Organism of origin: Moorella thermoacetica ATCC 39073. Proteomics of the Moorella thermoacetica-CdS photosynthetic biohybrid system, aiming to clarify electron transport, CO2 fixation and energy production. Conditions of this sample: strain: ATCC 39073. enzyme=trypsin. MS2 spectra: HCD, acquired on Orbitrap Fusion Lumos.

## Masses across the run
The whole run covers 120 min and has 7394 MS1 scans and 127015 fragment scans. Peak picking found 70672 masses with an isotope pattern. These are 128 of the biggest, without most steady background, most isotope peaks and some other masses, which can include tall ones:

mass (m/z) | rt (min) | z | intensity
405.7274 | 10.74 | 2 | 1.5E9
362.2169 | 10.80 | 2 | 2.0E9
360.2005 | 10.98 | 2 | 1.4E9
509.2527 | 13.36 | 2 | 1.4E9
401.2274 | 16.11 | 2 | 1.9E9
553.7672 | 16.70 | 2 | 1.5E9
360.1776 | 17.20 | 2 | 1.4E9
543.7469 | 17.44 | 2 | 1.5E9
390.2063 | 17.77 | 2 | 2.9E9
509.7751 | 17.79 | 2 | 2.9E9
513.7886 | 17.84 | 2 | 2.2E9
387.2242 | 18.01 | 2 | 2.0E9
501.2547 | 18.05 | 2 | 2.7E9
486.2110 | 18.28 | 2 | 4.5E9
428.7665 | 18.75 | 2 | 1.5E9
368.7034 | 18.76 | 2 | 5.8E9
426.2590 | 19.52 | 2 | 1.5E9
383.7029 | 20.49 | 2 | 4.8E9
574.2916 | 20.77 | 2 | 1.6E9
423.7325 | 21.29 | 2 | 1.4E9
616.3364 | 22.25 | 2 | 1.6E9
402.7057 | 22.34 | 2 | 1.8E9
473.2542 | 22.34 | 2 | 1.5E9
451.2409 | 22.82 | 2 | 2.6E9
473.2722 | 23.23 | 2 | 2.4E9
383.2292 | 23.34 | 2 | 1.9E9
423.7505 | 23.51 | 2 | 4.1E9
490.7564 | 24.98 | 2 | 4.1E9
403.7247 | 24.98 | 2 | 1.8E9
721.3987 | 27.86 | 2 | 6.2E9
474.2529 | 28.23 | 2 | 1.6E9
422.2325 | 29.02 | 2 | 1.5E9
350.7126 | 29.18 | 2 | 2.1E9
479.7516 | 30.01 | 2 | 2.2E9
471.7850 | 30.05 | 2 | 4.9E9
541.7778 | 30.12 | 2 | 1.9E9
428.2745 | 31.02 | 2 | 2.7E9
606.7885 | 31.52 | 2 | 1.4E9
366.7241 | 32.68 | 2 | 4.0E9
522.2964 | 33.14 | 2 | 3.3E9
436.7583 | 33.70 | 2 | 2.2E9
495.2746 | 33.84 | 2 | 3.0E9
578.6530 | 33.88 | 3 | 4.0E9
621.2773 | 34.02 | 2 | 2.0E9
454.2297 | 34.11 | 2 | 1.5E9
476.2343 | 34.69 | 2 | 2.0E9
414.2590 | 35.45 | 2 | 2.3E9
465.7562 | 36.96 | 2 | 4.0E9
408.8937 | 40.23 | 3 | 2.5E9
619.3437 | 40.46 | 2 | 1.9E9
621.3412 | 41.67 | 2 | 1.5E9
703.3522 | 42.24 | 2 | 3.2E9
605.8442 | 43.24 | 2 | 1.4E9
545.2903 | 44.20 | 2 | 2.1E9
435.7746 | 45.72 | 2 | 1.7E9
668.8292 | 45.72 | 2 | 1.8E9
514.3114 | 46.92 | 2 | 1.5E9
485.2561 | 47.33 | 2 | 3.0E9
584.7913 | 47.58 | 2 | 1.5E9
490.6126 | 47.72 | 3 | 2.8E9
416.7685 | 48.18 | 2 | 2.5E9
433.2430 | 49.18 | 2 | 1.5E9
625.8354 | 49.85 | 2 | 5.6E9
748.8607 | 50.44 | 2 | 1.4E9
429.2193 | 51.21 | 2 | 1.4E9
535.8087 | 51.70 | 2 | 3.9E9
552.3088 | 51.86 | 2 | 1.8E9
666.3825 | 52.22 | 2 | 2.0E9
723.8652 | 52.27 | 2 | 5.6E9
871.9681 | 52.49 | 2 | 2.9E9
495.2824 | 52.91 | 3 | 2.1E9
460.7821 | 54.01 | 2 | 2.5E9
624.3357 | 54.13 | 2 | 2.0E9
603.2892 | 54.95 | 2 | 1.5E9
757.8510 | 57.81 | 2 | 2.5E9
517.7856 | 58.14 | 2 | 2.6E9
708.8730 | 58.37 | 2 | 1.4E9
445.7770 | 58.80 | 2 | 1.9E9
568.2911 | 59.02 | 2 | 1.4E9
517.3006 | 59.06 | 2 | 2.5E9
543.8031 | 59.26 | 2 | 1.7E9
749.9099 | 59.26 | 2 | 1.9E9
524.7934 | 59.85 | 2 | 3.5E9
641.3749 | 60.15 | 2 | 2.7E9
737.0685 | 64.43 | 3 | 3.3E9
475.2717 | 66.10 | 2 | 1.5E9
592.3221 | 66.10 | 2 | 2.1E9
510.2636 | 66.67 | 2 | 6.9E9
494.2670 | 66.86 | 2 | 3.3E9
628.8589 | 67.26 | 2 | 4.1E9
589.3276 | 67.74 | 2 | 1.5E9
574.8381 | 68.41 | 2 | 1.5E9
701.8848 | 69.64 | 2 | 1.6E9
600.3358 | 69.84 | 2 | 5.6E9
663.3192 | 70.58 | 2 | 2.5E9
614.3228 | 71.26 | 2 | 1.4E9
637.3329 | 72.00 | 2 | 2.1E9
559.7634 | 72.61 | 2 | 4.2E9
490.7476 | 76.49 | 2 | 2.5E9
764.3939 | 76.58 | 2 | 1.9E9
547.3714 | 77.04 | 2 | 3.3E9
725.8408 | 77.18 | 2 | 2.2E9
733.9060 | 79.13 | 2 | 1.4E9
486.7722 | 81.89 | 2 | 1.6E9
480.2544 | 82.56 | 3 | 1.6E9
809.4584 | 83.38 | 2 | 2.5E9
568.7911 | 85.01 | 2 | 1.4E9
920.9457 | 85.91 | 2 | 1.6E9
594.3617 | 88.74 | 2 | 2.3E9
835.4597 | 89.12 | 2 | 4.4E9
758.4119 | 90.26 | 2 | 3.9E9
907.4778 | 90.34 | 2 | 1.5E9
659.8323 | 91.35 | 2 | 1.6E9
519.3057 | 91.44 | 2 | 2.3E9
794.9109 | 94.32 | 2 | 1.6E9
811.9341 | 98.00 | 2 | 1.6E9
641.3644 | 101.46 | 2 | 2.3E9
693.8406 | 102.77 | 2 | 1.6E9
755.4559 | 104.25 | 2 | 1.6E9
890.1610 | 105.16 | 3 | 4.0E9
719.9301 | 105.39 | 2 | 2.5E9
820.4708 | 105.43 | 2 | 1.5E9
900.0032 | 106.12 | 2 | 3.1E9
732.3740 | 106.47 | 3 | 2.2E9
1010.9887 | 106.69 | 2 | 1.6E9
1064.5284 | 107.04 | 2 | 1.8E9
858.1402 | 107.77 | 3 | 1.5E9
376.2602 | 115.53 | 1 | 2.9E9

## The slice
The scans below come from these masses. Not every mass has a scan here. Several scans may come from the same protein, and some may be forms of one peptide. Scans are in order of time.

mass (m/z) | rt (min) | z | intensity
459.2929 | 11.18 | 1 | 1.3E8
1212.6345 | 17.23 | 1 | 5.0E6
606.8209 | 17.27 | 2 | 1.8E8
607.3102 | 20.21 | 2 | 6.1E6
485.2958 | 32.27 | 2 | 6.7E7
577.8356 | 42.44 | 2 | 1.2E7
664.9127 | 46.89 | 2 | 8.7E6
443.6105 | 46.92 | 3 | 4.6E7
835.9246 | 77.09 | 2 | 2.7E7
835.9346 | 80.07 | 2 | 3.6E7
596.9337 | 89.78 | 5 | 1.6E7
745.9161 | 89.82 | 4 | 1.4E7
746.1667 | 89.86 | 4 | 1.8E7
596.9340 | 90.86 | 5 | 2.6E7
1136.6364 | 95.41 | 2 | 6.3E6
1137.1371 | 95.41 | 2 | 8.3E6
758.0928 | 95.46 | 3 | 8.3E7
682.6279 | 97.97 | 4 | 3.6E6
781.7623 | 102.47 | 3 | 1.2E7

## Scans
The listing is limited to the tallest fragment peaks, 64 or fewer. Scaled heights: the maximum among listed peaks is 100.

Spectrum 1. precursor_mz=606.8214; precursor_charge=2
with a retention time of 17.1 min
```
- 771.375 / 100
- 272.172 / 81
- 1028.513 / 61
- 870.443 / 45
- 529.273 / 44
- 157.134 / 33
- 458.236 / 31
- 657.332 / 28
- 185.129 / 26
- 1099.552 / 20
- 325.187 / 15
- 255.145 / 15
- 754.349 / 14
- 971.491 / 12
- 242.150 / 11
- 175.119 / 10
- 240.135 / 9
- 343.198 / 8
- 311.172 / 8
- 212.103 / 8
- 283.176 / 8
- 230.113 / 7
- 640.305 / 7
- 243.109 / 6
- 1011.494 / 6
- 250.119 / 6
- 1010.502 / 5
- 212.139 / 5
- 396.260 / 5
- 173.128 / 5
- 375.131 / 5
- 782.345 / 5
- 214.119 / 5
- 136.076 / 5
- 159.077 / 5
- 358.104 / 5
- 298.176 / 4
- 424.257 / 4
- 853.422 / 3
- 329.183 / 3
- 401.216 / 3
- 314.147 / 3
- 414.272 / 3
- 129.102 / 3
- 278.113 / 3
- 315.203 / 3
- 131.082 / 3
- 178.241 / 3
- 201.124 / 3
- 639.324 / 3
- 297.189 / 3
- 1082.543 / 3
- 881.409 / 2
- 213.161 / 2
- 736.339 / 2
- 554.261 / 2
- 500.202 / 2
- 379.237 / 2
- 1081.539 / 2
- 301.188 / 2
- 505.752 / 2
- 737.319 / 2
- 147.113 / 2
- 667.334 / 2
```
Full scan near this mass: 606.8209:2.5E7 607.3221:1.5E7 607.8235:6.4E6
Fragment annotation: 131.082 int. GT-CO | 157.134 a2 | 159.077 int. GT | 173.128 int. TV-CO | 175.119 y1 | 185.129 b2 | 201.124 int. TV | 212.103 int. AGT-H2O | 214.119 int. VN | 230.113 int. AGT | 242.150 b3 | 243.109 int. NQ | 255.145 y2-NH3 | 272.172 y2 | 314.147 int. NQA | 315.203 a4 | 325.187 b4-H2O | 329.183 int. AGTV | 343.198 b4 | 401.216 y3 | 424.257 b5-H2O | 458.236 y4 | 505.752 y10-H2O²⁺ | 529.273 y5 | 639.324 y6-H2O | 640.305 y6-NH3 | 657.332 y6 | 754.349 y7-NH3 | 771.375 y7 | 853.422 y8-NH3 | 870.443 y8 | 971.491 y9 | 1010.502 y10-H2O | 1011.494 y10-NH3 | 1028.513 y10 | 1081.539 y11-H2O | 1082.543 y11-H2O 13C | 1099.552 y11
Ranking:
* LAGTVNQAGEPR (prob. 0.99)
Source protein: D-3-phosphoglycerate dehydrogenase (Moth_0020, Q2RMH9)

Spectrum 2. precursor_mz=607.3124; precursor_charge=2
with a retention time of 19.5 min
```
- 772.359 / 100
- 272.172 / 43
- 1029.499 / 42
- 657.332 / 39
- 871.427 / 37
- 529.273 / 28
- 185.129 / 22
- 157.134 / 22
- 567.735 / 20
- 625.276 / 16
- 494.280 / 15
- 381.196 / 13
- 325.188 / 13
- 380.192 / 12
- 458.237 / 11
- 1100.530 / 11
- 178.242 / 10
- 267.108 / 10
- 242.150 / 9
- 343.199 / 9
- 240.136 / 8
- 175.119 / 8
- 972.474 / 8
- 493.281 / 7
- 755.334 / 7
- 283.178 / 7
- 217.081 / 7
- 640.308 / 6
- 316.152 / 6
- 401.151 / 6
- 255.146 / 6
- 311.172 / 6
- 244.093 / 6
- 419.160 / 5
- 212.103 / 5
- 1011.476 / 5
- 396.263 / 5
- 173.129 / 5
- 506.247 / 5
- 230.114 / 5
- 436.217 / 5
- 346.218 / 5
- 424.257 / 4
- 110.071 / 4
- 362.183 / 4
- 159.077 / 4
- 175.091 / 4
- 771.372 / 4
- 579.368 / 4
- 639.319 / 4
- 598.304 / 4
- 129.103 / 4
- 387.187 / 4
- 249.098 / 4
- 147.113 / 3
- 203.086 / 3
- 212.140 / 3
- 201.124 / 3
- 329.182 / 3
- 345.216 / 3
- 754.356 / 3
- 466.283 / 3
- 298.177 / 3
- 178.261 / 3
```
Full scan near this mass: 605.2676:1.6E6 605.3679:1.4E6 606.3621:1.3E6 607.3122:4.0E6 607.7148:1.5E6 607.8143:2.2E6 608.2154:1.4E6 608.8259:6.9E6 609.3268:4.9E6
Compared with scan 1, this peptide measures about 0.98 Da heavier. The peaks in common include that scan's b2, b3, b4, y1, y2, y4, y5 and y6. Shifted by that mass: that scan's y7 to 772.359, y8 to 871.427, y9 to 972.474, y10 to 1029.499, y11 to 1100.530.
Fragment annotation: 157.134 a2 | 159.077 int. GT | 173.129 int. TV-CO | 175.119 y1 | 185.129 b2 | 201.124 int. TV | 212.103 int. AGT-H2O | 230.114 int. AGT | 242.150 b3 | 244.093 int. N[Deamidated]Q | 255.146 y2-NH3 | 272.172 y2 | 316.152 int. TVN[Deamidated] | 325.188 b4-H2O | 329.182 int. AGTV | 343.199 b4 | 424.257 b5-H2O | 436.217 y8²⁺ | 458.237 y4 | 506.247 y10-H2O²⁺ | 529.273 y5 | 598.304 prec-H2O²⁺ | 639.319 y6-H2O | 640.308 y6-NH3 | 657.332 y6 | 755.334 y7-NH3 | 772.359 y7 | 871.427 y8 | 972.474 y9 | 1029.499 y10 | 1100.530 y11
Ranking:
* LAGTVN[Deamidated]QAGEPR (prob. 0.99)
Source protein: D-3-phosphoglycerate dehydrogenase (Moth_0020, Q2RMH9)

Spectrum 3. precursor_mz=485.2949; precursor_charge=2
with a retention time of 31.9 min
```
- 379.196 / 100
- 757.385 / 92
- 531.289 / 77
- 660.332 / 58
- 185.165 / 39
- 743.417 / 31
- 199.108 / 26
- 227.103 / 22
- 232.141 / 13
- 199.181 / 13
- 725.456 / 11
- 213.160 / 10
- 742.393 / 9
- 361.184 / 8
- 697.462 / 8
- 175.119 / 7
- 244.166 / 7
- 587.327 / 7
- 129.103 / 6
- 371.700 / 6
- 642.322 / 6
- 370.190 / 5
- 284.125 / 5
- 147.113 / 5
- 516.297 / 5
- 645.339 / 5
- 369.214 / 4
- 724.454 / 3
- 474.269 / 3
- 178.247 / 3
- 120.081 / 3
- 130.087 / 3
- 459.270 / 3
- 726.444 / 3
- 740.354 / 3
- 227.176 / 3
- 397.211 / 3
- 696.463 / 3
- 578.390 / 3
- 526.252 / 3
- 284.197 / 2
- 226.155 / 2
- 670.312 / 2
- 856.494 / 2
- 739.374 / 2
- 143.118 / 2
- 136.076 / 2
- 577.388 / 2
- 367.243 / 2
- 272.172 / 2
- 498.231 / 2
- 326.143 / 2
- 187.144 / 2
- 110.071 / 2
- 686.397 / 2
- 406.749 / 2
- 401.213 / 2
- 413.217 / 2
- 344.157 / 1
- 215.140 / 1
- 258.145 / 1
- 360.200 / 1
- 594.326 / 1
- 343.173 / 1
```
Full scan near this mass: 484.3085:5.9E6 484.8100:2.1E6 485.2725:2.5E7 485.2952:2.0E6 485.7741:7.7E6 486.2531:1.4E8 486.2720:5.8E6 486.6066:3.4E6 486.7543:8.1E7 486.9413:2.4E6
Fragment annotation: 175.119 y1 | 199.181 a2 | 227.176 b2 | 232.141 y2 | 284.197 b3 | 343.173 y3-NH3 | 360.200 y3 | 459.270 y4 | 587.327 y5 | 686.397 y6 | 743.417 y7 | 856.494 y8
Ranking:
* LIGVQVQGR (prob. 0.90)
Source protein: D-3-phosphoglycerate dehydrogenase (Moth_0020, Q2RMH9)

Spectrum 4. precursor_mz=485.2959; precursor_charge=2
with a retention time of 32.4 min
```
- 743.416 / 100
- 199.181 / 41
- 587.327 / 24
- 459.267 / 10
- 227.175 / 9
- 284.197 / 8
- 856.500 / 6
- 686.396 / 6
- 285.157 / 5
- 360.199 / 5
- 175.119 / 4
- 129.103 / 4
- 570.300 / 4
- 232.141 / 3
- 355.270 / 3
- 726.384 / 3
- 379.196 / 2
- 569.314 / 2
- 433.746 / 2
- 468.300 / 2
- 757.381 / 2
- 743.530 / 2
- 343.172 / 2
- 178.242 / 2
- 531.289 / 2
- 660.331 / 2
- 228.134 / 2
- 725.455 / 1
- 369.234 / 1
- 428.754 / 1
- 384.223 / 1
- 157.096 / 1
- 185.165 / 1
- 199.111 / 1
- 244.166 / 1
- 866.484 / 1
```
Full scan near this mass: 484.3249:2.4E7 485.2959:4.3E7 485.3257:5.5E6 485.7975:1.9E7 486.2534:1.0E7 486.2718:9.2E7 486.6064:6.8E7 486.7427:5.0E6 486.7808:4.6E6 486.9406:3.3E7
Same precursor as scan 3 and at about the same time. Shared peaks include that scan's y1, y2, y3, y4, y5, y6, y7 and y8.
Fragment annotation: 129.103 int. GV-CO | 157.096 int. GV | 175.119 y1 | 199.181 a2 | 227.175 b2 | 228.134 int. VQ | 232.141 y2 | 284.197 b3 | 285.157 int. GVQ | 343.172 y3-NH3 | 360.199 y3 | 384.223 int. GVQV | 428.754 y8²⁺ | 459.267 y4 | 570.300 y5-NH3 | 587.327 y5 | 686.396 y6 | 726.384 y7-NH3 | 743.416 y7 | 856.500 y8
Ranking:
* LIGVQVQGR (prob. 0.99)
Source protein: D-3-phosphoglycerate dehydrogenase (Moth_0020, Q2RMH9)

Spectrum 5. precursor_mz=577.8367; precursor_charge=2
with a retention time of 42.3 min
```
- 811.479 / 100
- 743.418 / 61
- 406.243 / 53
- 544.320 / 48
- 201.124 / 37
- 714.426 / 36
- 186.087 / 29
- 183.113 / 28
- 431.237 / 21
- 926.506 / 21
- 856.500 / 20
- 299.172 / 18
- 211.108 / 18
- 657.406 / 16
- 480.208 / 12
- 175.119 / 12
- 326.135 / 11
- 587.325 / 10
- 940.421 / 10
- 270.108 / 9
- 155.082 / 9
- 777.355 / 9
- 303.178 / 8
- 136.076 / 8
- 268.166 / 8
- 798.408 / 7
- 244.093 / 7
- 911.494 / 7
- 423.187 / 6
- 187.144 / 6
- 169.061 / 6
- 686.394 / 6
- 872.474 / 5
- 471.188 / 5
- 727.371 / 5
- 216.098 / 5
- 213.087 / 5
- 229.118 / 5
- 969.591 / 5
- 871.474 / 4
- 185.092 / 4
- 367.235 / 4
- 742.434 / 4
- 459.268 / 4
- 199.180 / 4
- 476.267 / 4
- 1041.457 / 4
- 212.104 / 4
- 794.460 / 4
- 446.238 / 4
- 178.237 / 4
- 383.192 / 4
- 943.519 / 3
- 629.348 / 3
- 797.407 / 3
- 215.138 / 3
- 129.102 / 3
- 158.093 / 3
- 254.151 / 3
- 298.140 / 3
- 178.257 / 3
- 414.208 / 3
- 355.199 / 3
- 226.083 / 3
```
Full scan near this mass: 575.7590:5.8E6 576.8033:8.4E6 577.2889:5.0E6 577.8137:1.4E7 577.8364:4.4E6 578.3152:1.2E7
Relative to scan 4, the neutral mass is about 185.08 Da heavier. The peaks in common include scan 4's y1, y4, y5, y6, y7 and y8.
Fragment annotation: 158.093 a2 | 169.061 b2-NH3 | 175.119 y1 | 186.087 b2 | 299.172 b3 | 459.268 y4 | 587.325 y5 | 686.394 y6 | 743.418 y7 | 856.500 y8 | 969.591 y9
Ranking:
* ANLIGVQVQGR (prob. 0.98)
Source protein: D-3-phosphoglycerate dehydrogenase (Moth_0020, Q2RMH9)

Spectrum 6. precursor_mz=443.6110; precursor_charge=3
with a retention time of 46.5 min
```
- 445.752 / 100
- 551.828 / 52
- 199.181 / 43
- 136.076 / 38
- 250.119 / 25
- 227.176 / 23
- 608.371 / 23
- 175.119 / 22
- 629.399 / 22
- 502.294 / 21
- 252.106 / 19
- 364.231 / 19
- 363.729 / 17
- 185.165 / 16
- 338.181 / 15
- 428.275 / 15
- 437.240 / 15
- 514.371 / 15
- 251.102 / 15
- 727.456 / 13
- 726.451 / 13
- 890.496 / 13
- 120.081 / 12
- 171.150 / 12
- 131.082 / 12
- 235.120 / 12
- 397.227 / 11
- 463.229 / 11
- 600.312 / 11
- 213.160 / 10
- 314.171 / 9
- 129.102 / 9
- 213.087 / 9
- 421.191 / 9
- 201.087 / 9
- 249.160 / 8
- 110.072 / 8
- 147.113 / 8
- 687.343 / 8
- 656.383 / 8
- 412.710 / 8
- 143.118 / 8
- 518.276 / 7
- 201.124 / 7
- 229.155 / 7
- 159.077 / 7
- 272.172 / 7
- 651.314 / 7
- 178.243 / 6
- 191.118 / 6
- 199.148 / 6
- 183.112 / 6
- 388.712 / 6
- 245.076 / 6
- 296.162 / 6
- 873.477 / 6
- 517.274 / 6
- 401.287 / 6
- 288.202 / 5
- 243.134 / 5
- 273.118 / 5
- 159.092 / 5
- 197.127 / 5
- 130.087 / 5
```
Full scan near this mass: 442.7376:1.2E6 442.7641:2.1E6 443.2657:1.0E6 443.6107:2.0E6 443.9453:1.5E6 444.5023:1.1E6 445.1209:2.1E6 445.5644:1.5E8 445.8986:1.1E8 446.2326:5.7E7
Fragment annotation: 110.072 imm H | 175.119 y1 | 185.165 int. LV-CO | 199.181 a2 | 213.160 int. LV | 227.176 b2 | 235.120 int. PH | 272.172 y2 | 388.712 y6-NH3²⁺ | 397.227 y6²⁺ | 428.275 y3 | 437.240 y7-NH3²⁺ | 445.752 y7²⁺ | 463.229 int. PHLD | 502.294 y8²⁺ | 551.828 y9²⁺ | 608.371 y10²⁺ | 656.383 y5 | 873.477 y7-NH3 | 890.496 y7
Ranking:
* LLVIPHLDRPR (prob. 0.99)
Source protein: D-3-phosphoglycerate dehydrogenase (Moth_0020, Q2RMH9)

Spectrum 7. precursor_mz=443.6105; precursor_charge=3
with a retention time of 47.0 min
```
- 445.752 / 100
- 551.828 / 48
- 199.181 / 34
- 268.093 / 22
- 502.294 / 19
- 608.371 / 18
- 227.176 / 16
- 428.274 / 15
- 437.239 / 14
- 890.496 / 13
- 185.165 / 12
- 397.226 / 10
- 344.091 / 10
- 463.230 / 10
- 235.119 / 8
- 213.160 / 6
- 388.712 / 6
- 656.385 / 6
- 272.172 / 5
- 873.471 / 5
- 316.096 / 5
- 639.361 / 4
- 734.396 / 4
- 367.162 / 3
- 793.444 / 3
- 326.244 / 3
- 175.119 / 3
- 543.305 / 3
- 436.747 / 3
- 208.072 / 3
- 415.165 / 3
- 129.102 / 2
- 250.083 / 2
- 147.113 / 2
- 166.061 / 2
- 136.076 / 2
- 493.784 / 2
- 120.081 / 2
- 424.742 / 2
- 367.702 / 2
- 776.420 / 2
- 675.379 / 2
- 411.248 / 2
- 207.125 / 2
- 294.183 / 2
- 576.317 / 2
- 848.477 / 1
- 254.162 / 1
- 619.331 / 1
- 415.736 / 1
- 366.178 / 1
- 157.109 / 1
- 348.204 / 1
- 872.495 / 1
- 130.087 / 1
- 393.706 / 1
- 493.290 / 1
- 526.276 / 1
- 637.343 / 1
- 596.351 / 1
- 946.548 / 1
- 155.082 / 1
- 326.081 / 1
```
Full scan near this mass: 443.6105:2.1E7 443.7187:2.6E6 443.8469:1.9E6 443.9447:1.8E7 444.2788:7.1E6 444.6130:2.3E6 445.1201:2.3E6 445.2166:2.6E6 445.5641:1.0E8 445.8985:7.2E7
The same precursor as scan 6 and at about the same time. Shared peaks include scan 6's y3, y5, y6²⁺, y7, y7²⁺, y8²⁺, y9²⁺ and y10²⁺.
Fragment annotation: 157.109 y1-H2O | 175.119 y1 | 185.165 int. LV-CO | 199.181 a2 | 207.125 int. PH-CO | 213.160 int. LV | 227.176 b2 | 235.119 int. PH | 254.162 y2-H2O | 272.172 y2 | 326.244 b3 | 348.204 int. IPH | 366.178 int. HLD | 388.712 y6-NH3²⁺ | 397.226 y6²⁺ | 411.248 y3-NH3 | 428.274 y3 | 436.747 y7-H2O²⁺ | 437.239 y7-NH3²⁺ | 445.752 y7²⁺ | 463.230 int. PHLD | 493.290 y8-H2O²⁺ | 493.784 y8-NH3²⁺ | 502.294 y8²⁺ | 526.276 y4-NH3 | 543.305 y4 | 551.828 y9²⁺ | 608.371 y10²⁺ | 619.331 int. PHLDR | 639.361 y5-NH3 | 656.385 y5 | 776.420 y6-NH3 | 793.444 y6 | 872.495 y7-H2O | 873.471 y7-NH3 | 890.496 y7
Ranking:
* LLVIPHLDRPR (prob. 0.99)
Source protein: D-3-phosphoglycerate dehydrogenase (Moth_0020, Q2RMH9)

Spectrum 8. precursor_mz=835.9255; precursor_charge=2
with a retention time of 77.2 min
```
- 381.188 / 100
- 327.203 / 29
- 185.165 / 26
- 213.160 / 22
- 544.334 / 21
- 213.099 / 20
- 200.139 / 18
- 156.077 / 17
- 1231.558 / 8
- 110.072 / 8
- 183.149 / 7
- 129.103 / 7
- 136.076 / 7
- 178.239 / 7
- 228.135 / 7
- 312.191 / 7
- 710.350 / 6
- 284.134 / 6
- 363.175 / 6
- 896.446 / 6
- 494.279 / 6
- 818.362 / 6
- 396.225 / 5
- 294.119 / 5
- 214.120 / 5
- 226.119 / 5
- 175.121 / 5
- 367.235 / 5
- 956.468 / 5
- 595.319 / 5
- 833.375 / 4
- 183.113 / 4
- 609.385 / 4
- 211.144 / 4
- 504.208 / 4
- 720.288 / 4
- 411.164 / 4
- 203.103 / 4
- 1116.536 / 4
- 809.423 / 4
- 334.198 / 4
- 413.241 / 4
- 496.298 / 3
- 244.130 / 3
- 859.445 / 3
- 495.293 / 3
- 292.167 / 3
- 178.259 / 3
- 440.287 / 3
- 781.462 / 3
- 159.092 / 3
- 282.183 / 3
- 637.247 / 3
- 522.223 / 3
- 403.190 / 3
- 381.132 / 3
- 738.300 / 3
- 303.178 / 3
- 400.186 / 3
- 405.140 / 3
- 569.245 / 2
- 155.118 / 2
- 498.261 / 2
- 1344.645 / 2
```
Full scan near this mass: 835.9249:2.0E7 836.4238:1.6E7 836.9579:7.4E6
Fragment annotation: 110.072 imm H | 136.076 imm Y | 156.077 y1 | 183.149 int. IP-CO | 185.165 a2 | 200.139 int. NL-CO | 211.144 int. IP | 213.099 y2 | 213.160 b2 | 214.120 int. VN | 226.119 int. PAG | 228.135 int. NL | 282.183 int. IPA | 284.134 y3 | 312.191 int. TIP | 327.203 b3 | 363.175 y4-H2O | 381.188 y4 | 400.186 int. NLDG | 440.287 b4 | 494.279 y5 | 595.319 y6 | 710.350 y7 | 809.423 y8 | 896.446 y9 | 1116.536 y11 | 1231.558 y12 | 1344.645 y13
Ranking:
* LVNLDGYSVDTIPAGH (prob. 0.99)
Source protein: D-3-phosphoglycerate dehydrogenase (Moth_0020, Q2RMH9)

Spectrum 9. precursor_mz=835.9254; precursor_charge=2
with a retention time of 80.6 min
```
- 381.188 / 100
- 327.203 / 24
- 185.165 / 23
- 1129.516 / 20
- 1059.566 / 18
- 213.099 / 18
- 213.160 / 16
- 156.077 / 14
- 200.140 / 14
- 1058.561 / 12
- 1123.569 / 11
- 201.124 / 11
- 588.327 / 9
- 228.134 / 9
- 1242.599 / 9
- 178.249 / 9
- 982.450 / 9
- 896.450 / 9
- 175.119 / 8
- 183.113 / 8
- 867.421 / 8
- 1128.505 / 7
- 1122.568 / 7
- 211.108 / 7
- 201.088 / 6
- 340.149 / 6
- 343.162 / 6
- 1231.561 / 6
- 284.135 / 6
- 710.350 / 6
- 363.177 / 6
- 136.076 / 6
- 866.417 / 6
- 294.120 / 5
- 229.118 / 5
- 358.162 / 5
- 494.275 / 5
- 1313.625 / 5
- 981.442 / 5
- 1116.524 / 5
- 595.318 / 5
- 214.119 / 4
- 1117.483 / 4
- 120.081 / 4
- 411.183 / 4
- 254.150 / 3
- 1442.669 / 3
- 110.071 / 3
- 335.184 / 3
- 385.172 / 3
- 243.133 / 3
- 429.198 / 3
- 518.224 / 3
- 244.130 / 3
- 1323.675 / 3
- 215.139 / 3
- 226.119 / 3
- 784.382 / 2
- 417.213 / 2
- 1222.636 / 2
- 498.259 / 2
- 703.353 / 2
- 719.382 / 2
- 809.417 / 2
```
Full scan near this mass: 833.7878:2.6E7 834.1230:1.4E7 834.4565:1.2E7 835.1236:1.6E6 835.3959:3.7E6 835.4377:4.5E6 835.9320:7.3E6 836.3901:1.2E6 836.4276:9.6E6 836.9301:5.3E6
The same precursor as scan 8, but 3 min later. Recurring here: that scan's y4, y5, y6, y7, y8, y9, y11 and y12.
Fragment annotation: 110.071 imm H | 136.076 imm Y | 156.077 y1 | 185.165 a2 | 200.140 int. NL-CO | 201.124 int. LD-CO | 213.099 y2 | 213.160 b2 | 214.119 int. VN | 215.139 int. TI | 226.119 int. PAG | 228.134 int. NL | 229.118 int. LD | 284.135 y3 | 327.203 b3 | 343.162 int. NLD | 363.177 y4-H2O | 381.188 y4 | 494.275 y5 | 595.318 y6 | 710.350 y7 | 809.417 y8 | 896.450 y9 | 1116.524 y11 | 1231.561 y12
Ranking:
* LVNLDGYSVDTIPAGH (prob. 0.99)
Source protein: D-3-phosphoglycerate dehydrogenase (Moth_0020, Q2RMH9)

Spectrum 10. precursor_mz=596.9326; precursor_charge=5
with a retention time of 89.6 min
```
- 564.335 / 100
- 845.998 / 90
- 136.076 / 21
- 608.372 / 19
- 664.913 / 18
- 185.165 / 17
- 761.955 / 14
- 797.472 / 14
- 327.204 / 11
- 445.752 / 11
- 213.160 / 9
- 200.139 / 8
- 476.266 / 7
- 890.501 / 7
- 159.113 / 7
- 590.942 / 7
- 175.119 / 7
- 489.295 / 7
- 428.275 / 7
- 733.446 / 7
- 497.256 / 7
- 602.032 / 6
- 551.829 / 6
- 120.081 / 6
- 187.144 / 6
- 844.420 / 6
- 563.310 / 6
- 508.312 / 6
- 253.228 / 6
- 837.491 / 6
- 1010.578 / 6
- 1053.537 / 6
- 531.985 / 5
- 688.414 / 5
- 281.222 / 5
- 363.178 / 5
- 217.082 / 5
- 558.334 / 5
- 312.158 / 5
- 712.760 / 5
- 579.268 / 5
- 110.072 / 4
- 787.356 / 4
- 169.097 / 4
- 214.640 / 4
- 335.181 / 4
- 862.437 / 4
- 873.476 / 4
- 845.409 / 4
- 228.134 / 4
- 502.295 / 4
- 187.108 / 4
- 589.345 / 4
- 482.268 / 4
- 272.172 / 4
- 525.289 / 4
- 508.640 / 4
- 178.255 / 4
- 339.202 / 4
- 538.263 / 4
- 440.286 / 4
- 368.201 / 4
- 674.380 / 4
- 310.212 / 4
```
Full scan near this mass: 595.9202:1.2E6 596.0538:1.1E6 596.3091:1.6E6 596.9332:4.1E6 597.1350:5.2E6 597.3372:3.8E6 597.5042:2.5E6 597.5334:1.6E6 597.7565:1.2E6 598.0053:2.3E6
Against scan 8, this peptide measures about 1309.79 Da heavier. Shared peaks include scan 8's b2, b3 and b4.
Fragment annotation: 110.072 imm H | 136.076 imm Y | 159.113 int. SV-CO | 169.097 int. PA | 175.119 y1 | 185.165 a2 | 187.108 int. SV | 200.139 int. NL-CO | 213.160 b2 | 214.640 y3²⁺ | 217.082 int. DT | 228.134 int. NL | 272.172 y2 | 310.212 int. VIP | 327.204 b3 | 339.202 int. IPAG | 363.178 int. PAGH | 428.275 y3 | 440.286 b4 | 445.752 y7²⁺ | 476.266 int. PAGHL | 489.295 y12³⁺ | 502.295 y8²⁺ | 525.289 y4-H2O | 531.985 y14³⁺ | 551.829 y9²⁺ | 564.335 y15³⁺ | 589.345 int. PAGHLL | 602.032 y16³⁺ | 608.372 y10²⁺ | 664.913 y11²⁺ | 733.446 y12²⁺ | 761.955 y13²⁺ | 797.472 y14²⁺ | 837.491 y15-NH3²⁺ | 844.420 b8-H2O | 845.409 b8-NH3 | 845.998 y15²⁺ | 862.437 b8 | 873.476 y7-NH3 | 890.501 y7 | 1010.578 y18²⁺
Ranking:
* LVNLDGYSVDTIPAGHLLVIPHLDRPR (prob. 0.99)
Source protein: D-3-phosphoglycerate dehydrogenase (Moth_0020, Q2RMH9)

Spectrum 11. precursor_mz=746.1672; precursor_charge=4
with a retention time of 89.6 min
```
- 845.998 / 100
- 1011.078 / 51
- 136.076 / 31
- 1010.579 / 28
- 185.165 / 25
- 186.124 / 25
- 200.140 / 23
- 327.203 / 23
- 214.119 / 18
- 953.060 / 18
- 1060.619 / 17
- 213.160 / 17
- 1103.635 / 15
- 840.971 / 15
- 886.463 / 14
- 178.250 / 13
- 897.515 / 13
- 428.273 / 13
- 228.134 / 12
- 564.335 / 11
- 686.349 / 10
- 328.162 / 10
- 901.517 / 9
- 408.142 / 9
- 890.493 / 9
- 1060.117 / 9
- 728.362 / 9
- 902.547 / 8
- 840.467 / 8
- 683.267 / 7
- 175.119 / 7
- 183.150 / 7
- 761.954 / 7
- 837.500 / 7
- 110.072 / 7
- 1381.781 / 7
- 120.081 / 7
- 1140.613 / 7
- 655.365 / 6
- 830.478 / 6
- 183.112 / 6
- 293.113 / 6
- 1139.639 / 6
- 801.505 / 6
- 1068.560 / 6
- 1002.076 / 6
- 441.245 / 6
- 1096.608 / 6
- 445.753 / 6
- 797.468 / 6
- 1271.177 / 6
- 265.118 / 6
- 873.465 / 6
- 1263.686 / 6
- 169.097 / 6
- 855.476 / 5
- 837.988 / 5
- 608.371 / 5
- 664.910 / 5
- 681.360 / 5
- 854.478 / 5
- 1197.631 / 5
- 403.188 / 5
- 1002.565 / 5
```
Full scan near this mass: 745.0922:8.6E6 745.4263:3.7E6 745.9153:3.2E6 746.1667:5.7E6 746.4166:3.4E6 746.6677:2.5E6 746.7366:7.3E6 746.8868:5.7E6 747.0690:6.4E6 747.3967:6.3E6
Fragment annotation: 110.072 imm H | 136.076 imm Y | 169.097 int. PA | 175.119 y1 | 185.165 a2 | 186.124 int. VN-CO | 200.140 int. NL-CO | 213.160 b2 | 214.119 int. VN | 228.134 int. NL | 327.203 b3 | 428.273 y3 | 445.753 y7²⁺ | 564.335 y15³⁺ | 608.371 y10²⁺ | 664.910 y11²⁺ | 761.954 y13²⁺ | 797.468 y14²⁺ | 845.998 y15²⁺ | 873.465 y7-NH3 | 890.493 y7 | 902.547 y16²⁺ | 953.060 y17²⁺ | 1010.579 y18²⁺ | 1011.078 y18²⁺ 13C | 1060.117 y19²⁺ | 1060.619 y19²⁺ 13C | 1103.635 y20²⁺ | 1271.177 y23²⁺
Ranking:
* LVNLDGYSVDTIPAGHLLVIPHLDRPR with an M+1 precursor (prob. 0.99)
Source protein: D-3-phosphoglycerate dehydrogenase (Moth_0020, Q2RMH9)

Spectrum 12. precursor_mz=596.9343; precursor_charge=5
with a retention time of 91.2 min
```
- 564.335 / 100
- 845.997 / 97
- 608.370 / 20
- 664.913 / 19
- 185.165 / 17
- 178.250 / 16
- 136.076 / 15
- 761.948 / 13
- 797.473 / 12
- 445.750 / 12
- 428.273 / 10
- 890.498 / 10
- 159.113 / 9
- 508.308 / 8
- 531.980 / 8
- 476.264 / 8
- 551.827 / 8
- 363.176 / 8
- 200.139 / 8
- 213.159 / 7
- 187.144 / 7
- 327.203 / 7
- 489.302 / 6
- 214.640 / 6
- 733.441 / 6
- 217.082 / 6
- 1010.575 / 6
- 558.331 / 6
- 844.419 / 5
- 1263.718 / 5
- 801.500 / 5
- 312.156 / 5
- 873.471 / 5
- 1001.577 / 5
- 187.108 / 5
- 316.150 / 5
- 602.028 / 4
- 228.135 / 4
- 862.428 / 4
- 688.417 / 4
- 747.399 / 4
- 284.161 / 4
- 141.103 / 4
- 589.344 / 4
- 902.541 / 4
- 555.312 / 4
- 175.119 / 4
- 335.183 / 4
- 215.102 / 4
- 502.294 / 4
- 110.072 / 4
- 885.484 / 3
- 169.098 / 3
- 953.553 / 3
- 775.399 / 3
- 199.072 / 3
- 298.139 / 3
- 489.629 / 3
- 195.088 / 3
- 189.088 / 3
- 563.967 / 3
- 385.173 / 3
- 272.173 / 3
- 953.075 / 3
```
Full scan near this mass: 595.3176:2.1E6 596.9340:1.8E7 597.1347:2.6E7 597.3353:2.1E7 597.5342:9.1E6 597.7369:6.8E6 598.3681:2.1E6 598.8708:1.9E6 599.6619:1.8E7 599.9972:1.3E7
Same precursor as scan 10, but 2 min later. The peaks in common include scan 10's y12³⁺, y13²⁺, y14²⁺, y14³⁺, y15²⁺, y15³⁺, y16³⁺ and y18²⁺.
Fragment annotation: 110.072 imm H | 136.076 imm Y | 141.103 int. PA-CO | 159.113 int. SV-CO | 169.098 int. PA | 175.119 y1 | 185.165 a2 | 187.108 int. SV | 189.088 int. DT-CO | 195.088 int. GH | 199.072 int. DT-H2O | 200.139 int. NL-CO | 213.159 b2 | 214.640 y3²⁺ | 215.102 int. VD | 217.082 int. DT | 228.135 int. NL | 272.173 y2 | 298.139 int. VDT-H2O | 316.150 int. VDT | 327.203 b3 | 363.176 int. PAGH | 428.273 y3 | 445.750 y7²⁺ | 476.264 int. PAGHL | 489.302 y12³⁺ | 502.294 y8²⁺ | 508.308 y13³⁺ | 531.980 y14³⁺ | 551.827 y9²⁺ | 555.312 b5 | 564.335 y15³⁺ | 589.344 int. PAGHLL | 602.028 y16³⁺ | 608.370 y10²⁺ | 664.913 y11²⁺ | 733.441 y12²⁺ | 747.399 a7 | 761.948 y13²⁺ | 775.399 b7 | 797.473 y14²⁺ | 844.419 b8-H2O | 845.997 y15²⁺ | 862.428 b8 | 873.471 y7-NH3 | 885.484 y24³⁺ | 890.498 y7 | 902.541 y16²⁺ | 953.075 y17²⁺ | 1001.577 y18-H2O²⁺ | 1010.575 y18²⁺
Ranking:
* LVNLDGYSVDTIPAGHLLVIPHLDRPR (prob. 0.99)
Source protein: D-3-phosphoglycerate dehydrogenase (Moth_0020, Q2RMH9)

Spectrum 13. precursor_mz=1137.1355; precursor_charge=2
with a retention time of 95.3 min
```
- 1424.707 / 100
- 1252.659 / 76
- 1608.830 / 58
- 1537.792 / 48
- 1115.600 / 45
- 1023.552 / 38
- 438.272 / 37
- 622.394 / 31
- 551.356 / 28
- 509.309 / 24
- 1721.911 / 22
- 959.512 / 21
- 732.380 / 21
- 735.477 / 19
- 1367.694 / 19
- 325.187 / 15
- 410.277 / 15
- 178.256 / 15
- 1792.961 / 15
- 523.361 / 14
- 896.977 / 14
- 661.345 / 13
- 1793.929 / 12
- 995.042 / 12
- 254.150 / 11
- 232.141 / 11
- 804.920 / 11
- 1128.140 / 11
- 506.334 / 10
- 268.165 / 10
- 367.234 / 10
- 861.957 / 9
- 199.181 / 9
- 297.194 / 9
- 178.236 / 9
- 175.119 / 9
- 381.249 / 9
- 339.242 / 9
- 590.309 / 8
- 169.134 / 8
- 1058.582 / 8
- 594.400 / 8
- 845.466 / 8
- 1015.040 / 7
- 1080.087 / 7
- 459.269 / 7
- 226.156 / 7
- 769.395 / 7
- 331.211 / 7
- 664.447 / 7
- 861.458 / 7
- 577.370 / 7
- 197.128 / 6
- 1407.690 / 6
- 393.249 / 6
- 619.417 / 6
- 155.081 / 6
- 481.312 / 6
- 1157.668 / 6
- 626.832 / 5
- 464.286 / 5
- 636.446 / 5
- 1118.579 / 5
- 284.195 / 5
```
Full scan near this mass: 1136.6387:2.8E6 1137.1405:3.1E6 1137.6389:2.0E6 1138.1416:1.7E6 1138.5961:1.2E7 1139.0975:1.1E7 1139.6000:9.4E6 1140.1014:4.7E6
Fragment annotation: 155.081 int. GP | 169.134 int. PV-CO | 175.119 y1 | 197.128 int. PV | 199.181 a2 | 232.141 y2 | 254.150 int. GPV | 268.165 int. IGP | 284.195 b3 | 325.187 int. GPVA | 331.211 y3 | 367.234 int. IGPV | 381.249 b4 | 459.269 y4 | 523.361 a6 | 551.356 b6 | 590.309 y5 | 626.832 y12²⁺ | 636.446 a7 | 661.345 y6 | 664.447 b7 | 732.380 y7 | 735.477 b8 | 769.395 y15²⁺ | 804.920 y16²⁺ | 845.466 y8 | 861.458 y17²⁺ | 861.957 y17²⁺ 13C | 896.977 y18²⁺ | 959.512 y9 | 995.042 y20²⁺ | 1015.040 y21-NH3²⁺ | 1023.552 y21²⁺ | 1058.582 y10 | 1080.087 y22²⁺ | 1115.600 y11 | 1157.668 b12 | 1252.659 y12 | 1367.694 y13 | 1407.690 y14-NH3 | 1424.707 y14 | 1537.792 y15 | 1608.830 y16 | 1721.911 y17 | 1792.961 y18
Ranking:
* IIGPVALAIGDHGVNIAAMQVGR with an M+1 precursor (prob. 0.99)
Source protein: D-3-phosphoglycerate dehydrogenase (Moth_0020, Q2RMH9)

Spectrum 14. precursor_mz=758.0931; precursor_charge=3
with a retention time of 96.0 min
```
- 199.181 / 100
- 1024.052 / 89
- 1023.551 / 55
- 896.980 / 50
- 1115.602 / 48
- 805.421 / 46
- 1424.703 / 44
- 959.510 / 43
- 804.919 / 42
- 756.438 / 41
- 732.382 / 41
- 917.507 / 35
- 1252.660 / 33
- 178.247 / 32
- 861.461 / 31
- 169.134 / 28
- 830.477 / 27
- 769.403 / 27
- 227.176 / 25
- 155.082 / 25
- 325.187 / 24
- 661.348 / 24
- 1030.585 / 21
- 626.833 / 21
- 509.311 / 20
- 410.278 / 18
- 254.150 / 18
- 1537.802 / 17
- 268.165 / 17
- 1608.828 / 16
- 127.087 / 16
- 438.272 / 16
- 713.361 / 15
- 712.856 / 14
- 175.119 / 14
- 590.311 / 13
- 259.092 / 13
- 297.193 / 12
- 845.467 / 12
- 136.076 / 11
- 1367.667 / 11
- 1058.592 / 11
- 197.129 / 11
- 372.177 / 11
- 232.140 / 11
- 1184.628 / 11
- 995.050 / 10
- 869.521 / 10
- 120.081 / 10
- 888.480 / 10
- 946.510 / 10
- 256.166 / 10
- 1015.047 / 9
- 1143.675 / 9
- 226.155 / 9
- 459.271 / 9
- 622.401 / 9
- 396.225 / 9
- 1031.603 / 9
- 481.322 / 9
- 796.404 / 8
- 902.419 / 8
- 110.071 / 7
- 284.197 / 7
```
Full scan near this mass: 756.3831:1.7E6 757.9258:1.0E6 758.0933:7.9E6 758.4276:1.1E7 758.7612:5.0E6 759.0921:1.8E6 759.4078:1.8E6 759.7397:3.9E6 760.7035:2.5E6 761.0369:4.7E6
Fragment annotation: 110.071 imm H | 127.087 int. GP-CO | 155.082 int. GP | 169.134 int. PV-CO | 175.119 y1 | 197.129 int. PV | 199.181 a2 | 227.176 b2 | 232.140 y2 | 254.150 int. GPV | 256.166 int. ALA | 268.165 int. IGP | 284.197 b3 | 325.187 int. GPVA | 459.271 y4 | 590.311 y5 | 626.833 y12²⁺ | 661.348 y6 | 712.856 y14²⁺ | 713.361 y14²⁺ 13C | 732.382 y7 | 769.403 y15²⁺ | 796.404 y16-NH3²⁺ | 804.919 y16²⁺ | 805.421 y16²⁺ 13C | 845.467 y8 | 861.461 y17²⁺ | 896.980 y18²⁺ | 946.510 y19²⁺ | 959.510 y9 | 1015.047 y21-NH3²⁺ | 1023.551 y21²⁺ | 1024.052 y21²⁺ 13C | 1115.602 y11 | 1252.660 y12 | 1424.703 y14 | 1537.802 y15 | 1608.828 y16
Ranking:
* IIGPVALAIGDHGVNIAAMQVGR (prob. 0.99)
Source protein: D-3-phosphoglycerate dehydrogenase (Moth_0020, Q2RMH9)

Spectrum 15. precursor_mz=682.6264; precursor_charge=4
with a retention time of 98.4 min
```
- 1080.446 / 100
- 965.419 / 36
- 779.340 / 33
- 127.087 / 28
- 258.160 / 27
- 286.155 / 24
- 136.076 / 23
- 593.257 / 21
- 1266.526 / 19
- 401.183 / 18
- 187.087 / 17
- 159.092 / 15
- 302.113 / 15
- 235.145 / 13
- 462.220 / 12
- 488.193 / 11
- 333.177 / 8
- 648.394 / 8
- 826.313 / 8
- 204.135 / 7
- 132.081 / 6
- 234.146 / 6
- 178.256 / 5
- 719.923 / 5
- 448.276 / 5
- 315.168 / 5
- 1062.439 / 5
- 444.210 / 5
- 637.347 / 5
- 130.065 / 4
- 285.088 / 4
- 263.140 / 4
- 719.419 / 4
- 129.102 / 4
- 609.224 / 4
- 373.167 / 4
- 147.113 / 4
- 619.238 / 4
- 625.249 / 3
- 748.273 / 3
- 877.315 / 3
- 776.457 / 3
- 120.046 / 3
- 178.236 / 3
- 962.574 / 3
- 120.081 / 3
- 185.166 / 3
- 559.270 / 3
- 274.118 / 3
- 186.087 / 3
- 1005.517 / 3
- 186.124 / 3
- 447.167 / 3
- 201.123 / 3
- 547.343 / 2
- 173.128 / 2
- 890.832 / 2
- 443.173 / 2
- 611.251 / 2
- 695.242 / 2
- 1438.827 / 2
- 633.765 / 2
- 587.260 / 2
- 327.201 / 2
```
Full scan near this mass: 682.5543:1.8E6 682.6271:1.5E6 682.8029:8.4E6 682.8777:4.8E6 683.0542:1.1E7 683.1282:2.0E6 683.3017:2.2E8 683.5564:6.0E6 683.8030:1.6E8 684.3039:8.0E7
Fragment annotation: 136.076 imm Y | 185.166 a2 | 327.201 b3 | 637.347 y5 | 719.419 y13²⁺ | 719.923 y13²⁺ 13C | 962.574 y8
Ranking:
* LVNLDGYSVDTIPAGHLLVIPHLDR (prob. 0.25)
Source protein: D-3-phosphoglycerate dehydrogenase (Moth_0020, Q2RMH9), if the peptide is right

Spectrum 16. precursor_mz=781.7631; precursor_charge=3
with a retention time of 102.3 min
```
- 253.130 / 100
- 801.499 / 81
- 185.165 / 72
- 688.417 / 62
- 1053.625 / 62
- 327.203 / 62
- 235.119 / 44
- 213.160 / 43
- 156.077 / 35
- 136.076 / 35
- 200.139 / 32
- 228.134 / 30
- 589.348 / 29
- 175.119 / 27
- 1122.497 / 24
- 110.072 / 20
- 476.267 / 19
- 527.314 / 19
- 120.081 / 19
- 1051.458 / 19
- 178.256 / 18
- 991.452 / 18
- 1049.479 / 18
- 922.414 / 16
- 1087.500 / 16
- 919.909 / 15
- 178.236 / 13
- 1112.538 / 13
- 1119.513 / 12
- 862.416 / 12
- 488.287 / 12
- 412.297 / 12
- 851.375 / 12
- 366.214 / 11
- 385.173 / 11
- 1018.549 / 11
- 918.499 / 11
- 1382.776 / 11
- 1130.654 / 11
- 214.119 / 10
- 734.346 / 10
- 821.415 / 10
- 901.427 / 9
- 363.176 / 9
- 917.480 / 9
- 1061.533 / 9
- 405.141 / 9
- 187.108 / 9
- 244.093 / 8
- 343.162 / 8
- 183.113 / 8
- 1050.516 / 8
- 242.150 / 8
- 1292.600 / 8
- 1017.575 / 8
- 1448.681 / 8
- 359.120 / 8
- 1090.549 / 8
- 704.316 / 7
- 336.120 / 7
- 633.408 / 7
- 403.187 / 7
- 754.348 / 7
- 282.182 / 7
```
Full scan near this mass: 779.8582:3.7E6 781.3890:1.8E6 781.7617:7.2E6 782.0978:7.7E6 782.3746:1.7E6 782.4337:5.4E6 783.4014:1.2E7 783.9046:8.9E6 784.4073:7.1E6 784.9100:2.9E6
Compared with scan 10, this peptide measures about 637.36 Da lighter. Recurring here: scan 10's b2 and b3. Moved by the same mass, divided by the ion's charge: that scan's y15²⁺ to 527.314 (y10²⁺ here).
Fragment annotation: 110.072 imm H | 136.076 imm Y | 156.077 y1 | 185.165 a2 | 213.160 b2 | 235.119 y2-H2O | 253.130 y2 | 282.182 int. IPA | 327.203 b3 | 336.120 int. DGY | 343.162 int. NLD | 363.176 int. PAGH | 366.214 y3 | 527.314 y10²⁺ | 589.348 int. PAGHLL | 1053.625 y10 | 1382.776 y13
Ranking:
* LVNLDGYSVDTIPAGHLLVIPH (prob. 0.90)
Source protein: D-3-phosphoglycerate dehydrogenase (Moth_0020, Q2RMH9)

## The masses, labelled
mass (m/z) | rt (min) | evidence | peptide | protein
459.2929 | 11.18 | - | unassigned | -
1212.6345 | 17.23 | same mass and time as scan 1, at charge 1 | LAGTVNQAGEPR | D-3-phosphoglycerate dehydrogenase (Q2RMH9)
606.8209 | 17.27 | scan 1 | LAGTVNQAGEPR | D-3-phosphoglycerate dehydrogenase (Q2RMH9)
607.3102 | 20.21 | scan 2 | LAGTVN[Deamidated]QAGEPR | D-3-phosphoglycerate dehydrogenase (Q2RMH9)
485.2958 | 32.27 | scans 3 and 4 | LIGVQVQGR | D-3-phosphoglycerate dehydrogenase (Q2RMH9)
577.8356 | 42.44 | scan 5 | ANLIGVQVQGR | D-3-phosphoglycerate dehydrogenase (Q2RMH9)
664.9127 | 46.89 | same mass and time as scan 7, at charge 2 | LLVIPHLDRPR | D-3-phosphoglycerate dehydrogenase (Q2RMH9)
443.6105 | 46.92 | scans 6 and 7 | LLVIPHLDRPR | D-3-phosphoglycerate dehydrogenase (Q2RMH9)
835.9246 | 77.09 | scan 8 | LVNLDGYSVDTIPAGH | D-3-phosphoglycerate dehydrogenase (Q2RMH9)
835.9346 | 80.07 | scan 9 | LVNLDGYSVDTIPAGH | D-3-phosphoglycerate dehydrogenase (Q2RMH9)
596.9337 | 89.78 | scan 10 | LVNLDGYSVDTIPAGHLLVIPHLDRPR | D-3-phosphoglycerate dehydrogenase (Q2RMH9)
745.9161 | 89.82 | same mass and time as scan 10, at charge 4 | LVNLDGYSVDTIPAGHLLVIPHLDRPR | D-3-phosphoglycerate dehydrogenase (Q2RMH9)
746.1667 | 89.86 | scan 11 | LVNLDGYSVDTIPAGHLLVIPHLDRPR with an M+1 precursor | D-3-phosphoglycerate dehydrogenase (Q2RMH9)
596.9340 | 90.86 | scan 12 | LVNLDGYSVDTIPAGHLLVIPHLDRPR | D-3-phosphoglycerate dehydrogenase (Q2RMH9)
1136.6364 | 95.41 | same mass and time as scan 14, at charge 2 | IIGPVALAIGDHGVNIAAMQVGR | D-3-phosphoglycerate dehydrogenase (Q2RMH9)
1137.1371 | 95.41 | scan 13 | IIGPVALAIGDHGVNIAAMQVGR with an M+1 precursor | D-3-phosphoglycerate dehydrogenase (Q2RMH9)
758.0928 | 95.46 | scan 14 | IIGPVALAIGDHGVNIAAMQVGR | D-3-phosphoglycerate dehydrogenase (Q2RMH9)
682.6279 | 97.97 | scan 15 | LVNLDGYSVDTIPAGHLLVIPHLDR (only a guess) | D-3-phosphoglycerate dehydrogenase (Q2RMH9), if the peptide is right
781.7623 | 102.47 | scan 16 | LVNLDGYSVDTIPAGHLLVIPH | D-3-phosphoglycerate dehydrogenase (Q2RMH9)

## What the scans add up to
- Scans 1, 2, 3, 4, 5, 6, 7, 8, 9, 10, 11, 12, 13, 14 and 16: 8 peptides of D-3-phosphoglycerate dehydrogenase (Moth_0020, Q2RMH9). These scans cover residues 409-419 and 425-486 of its 525 residues. Scan 15 may belong here too.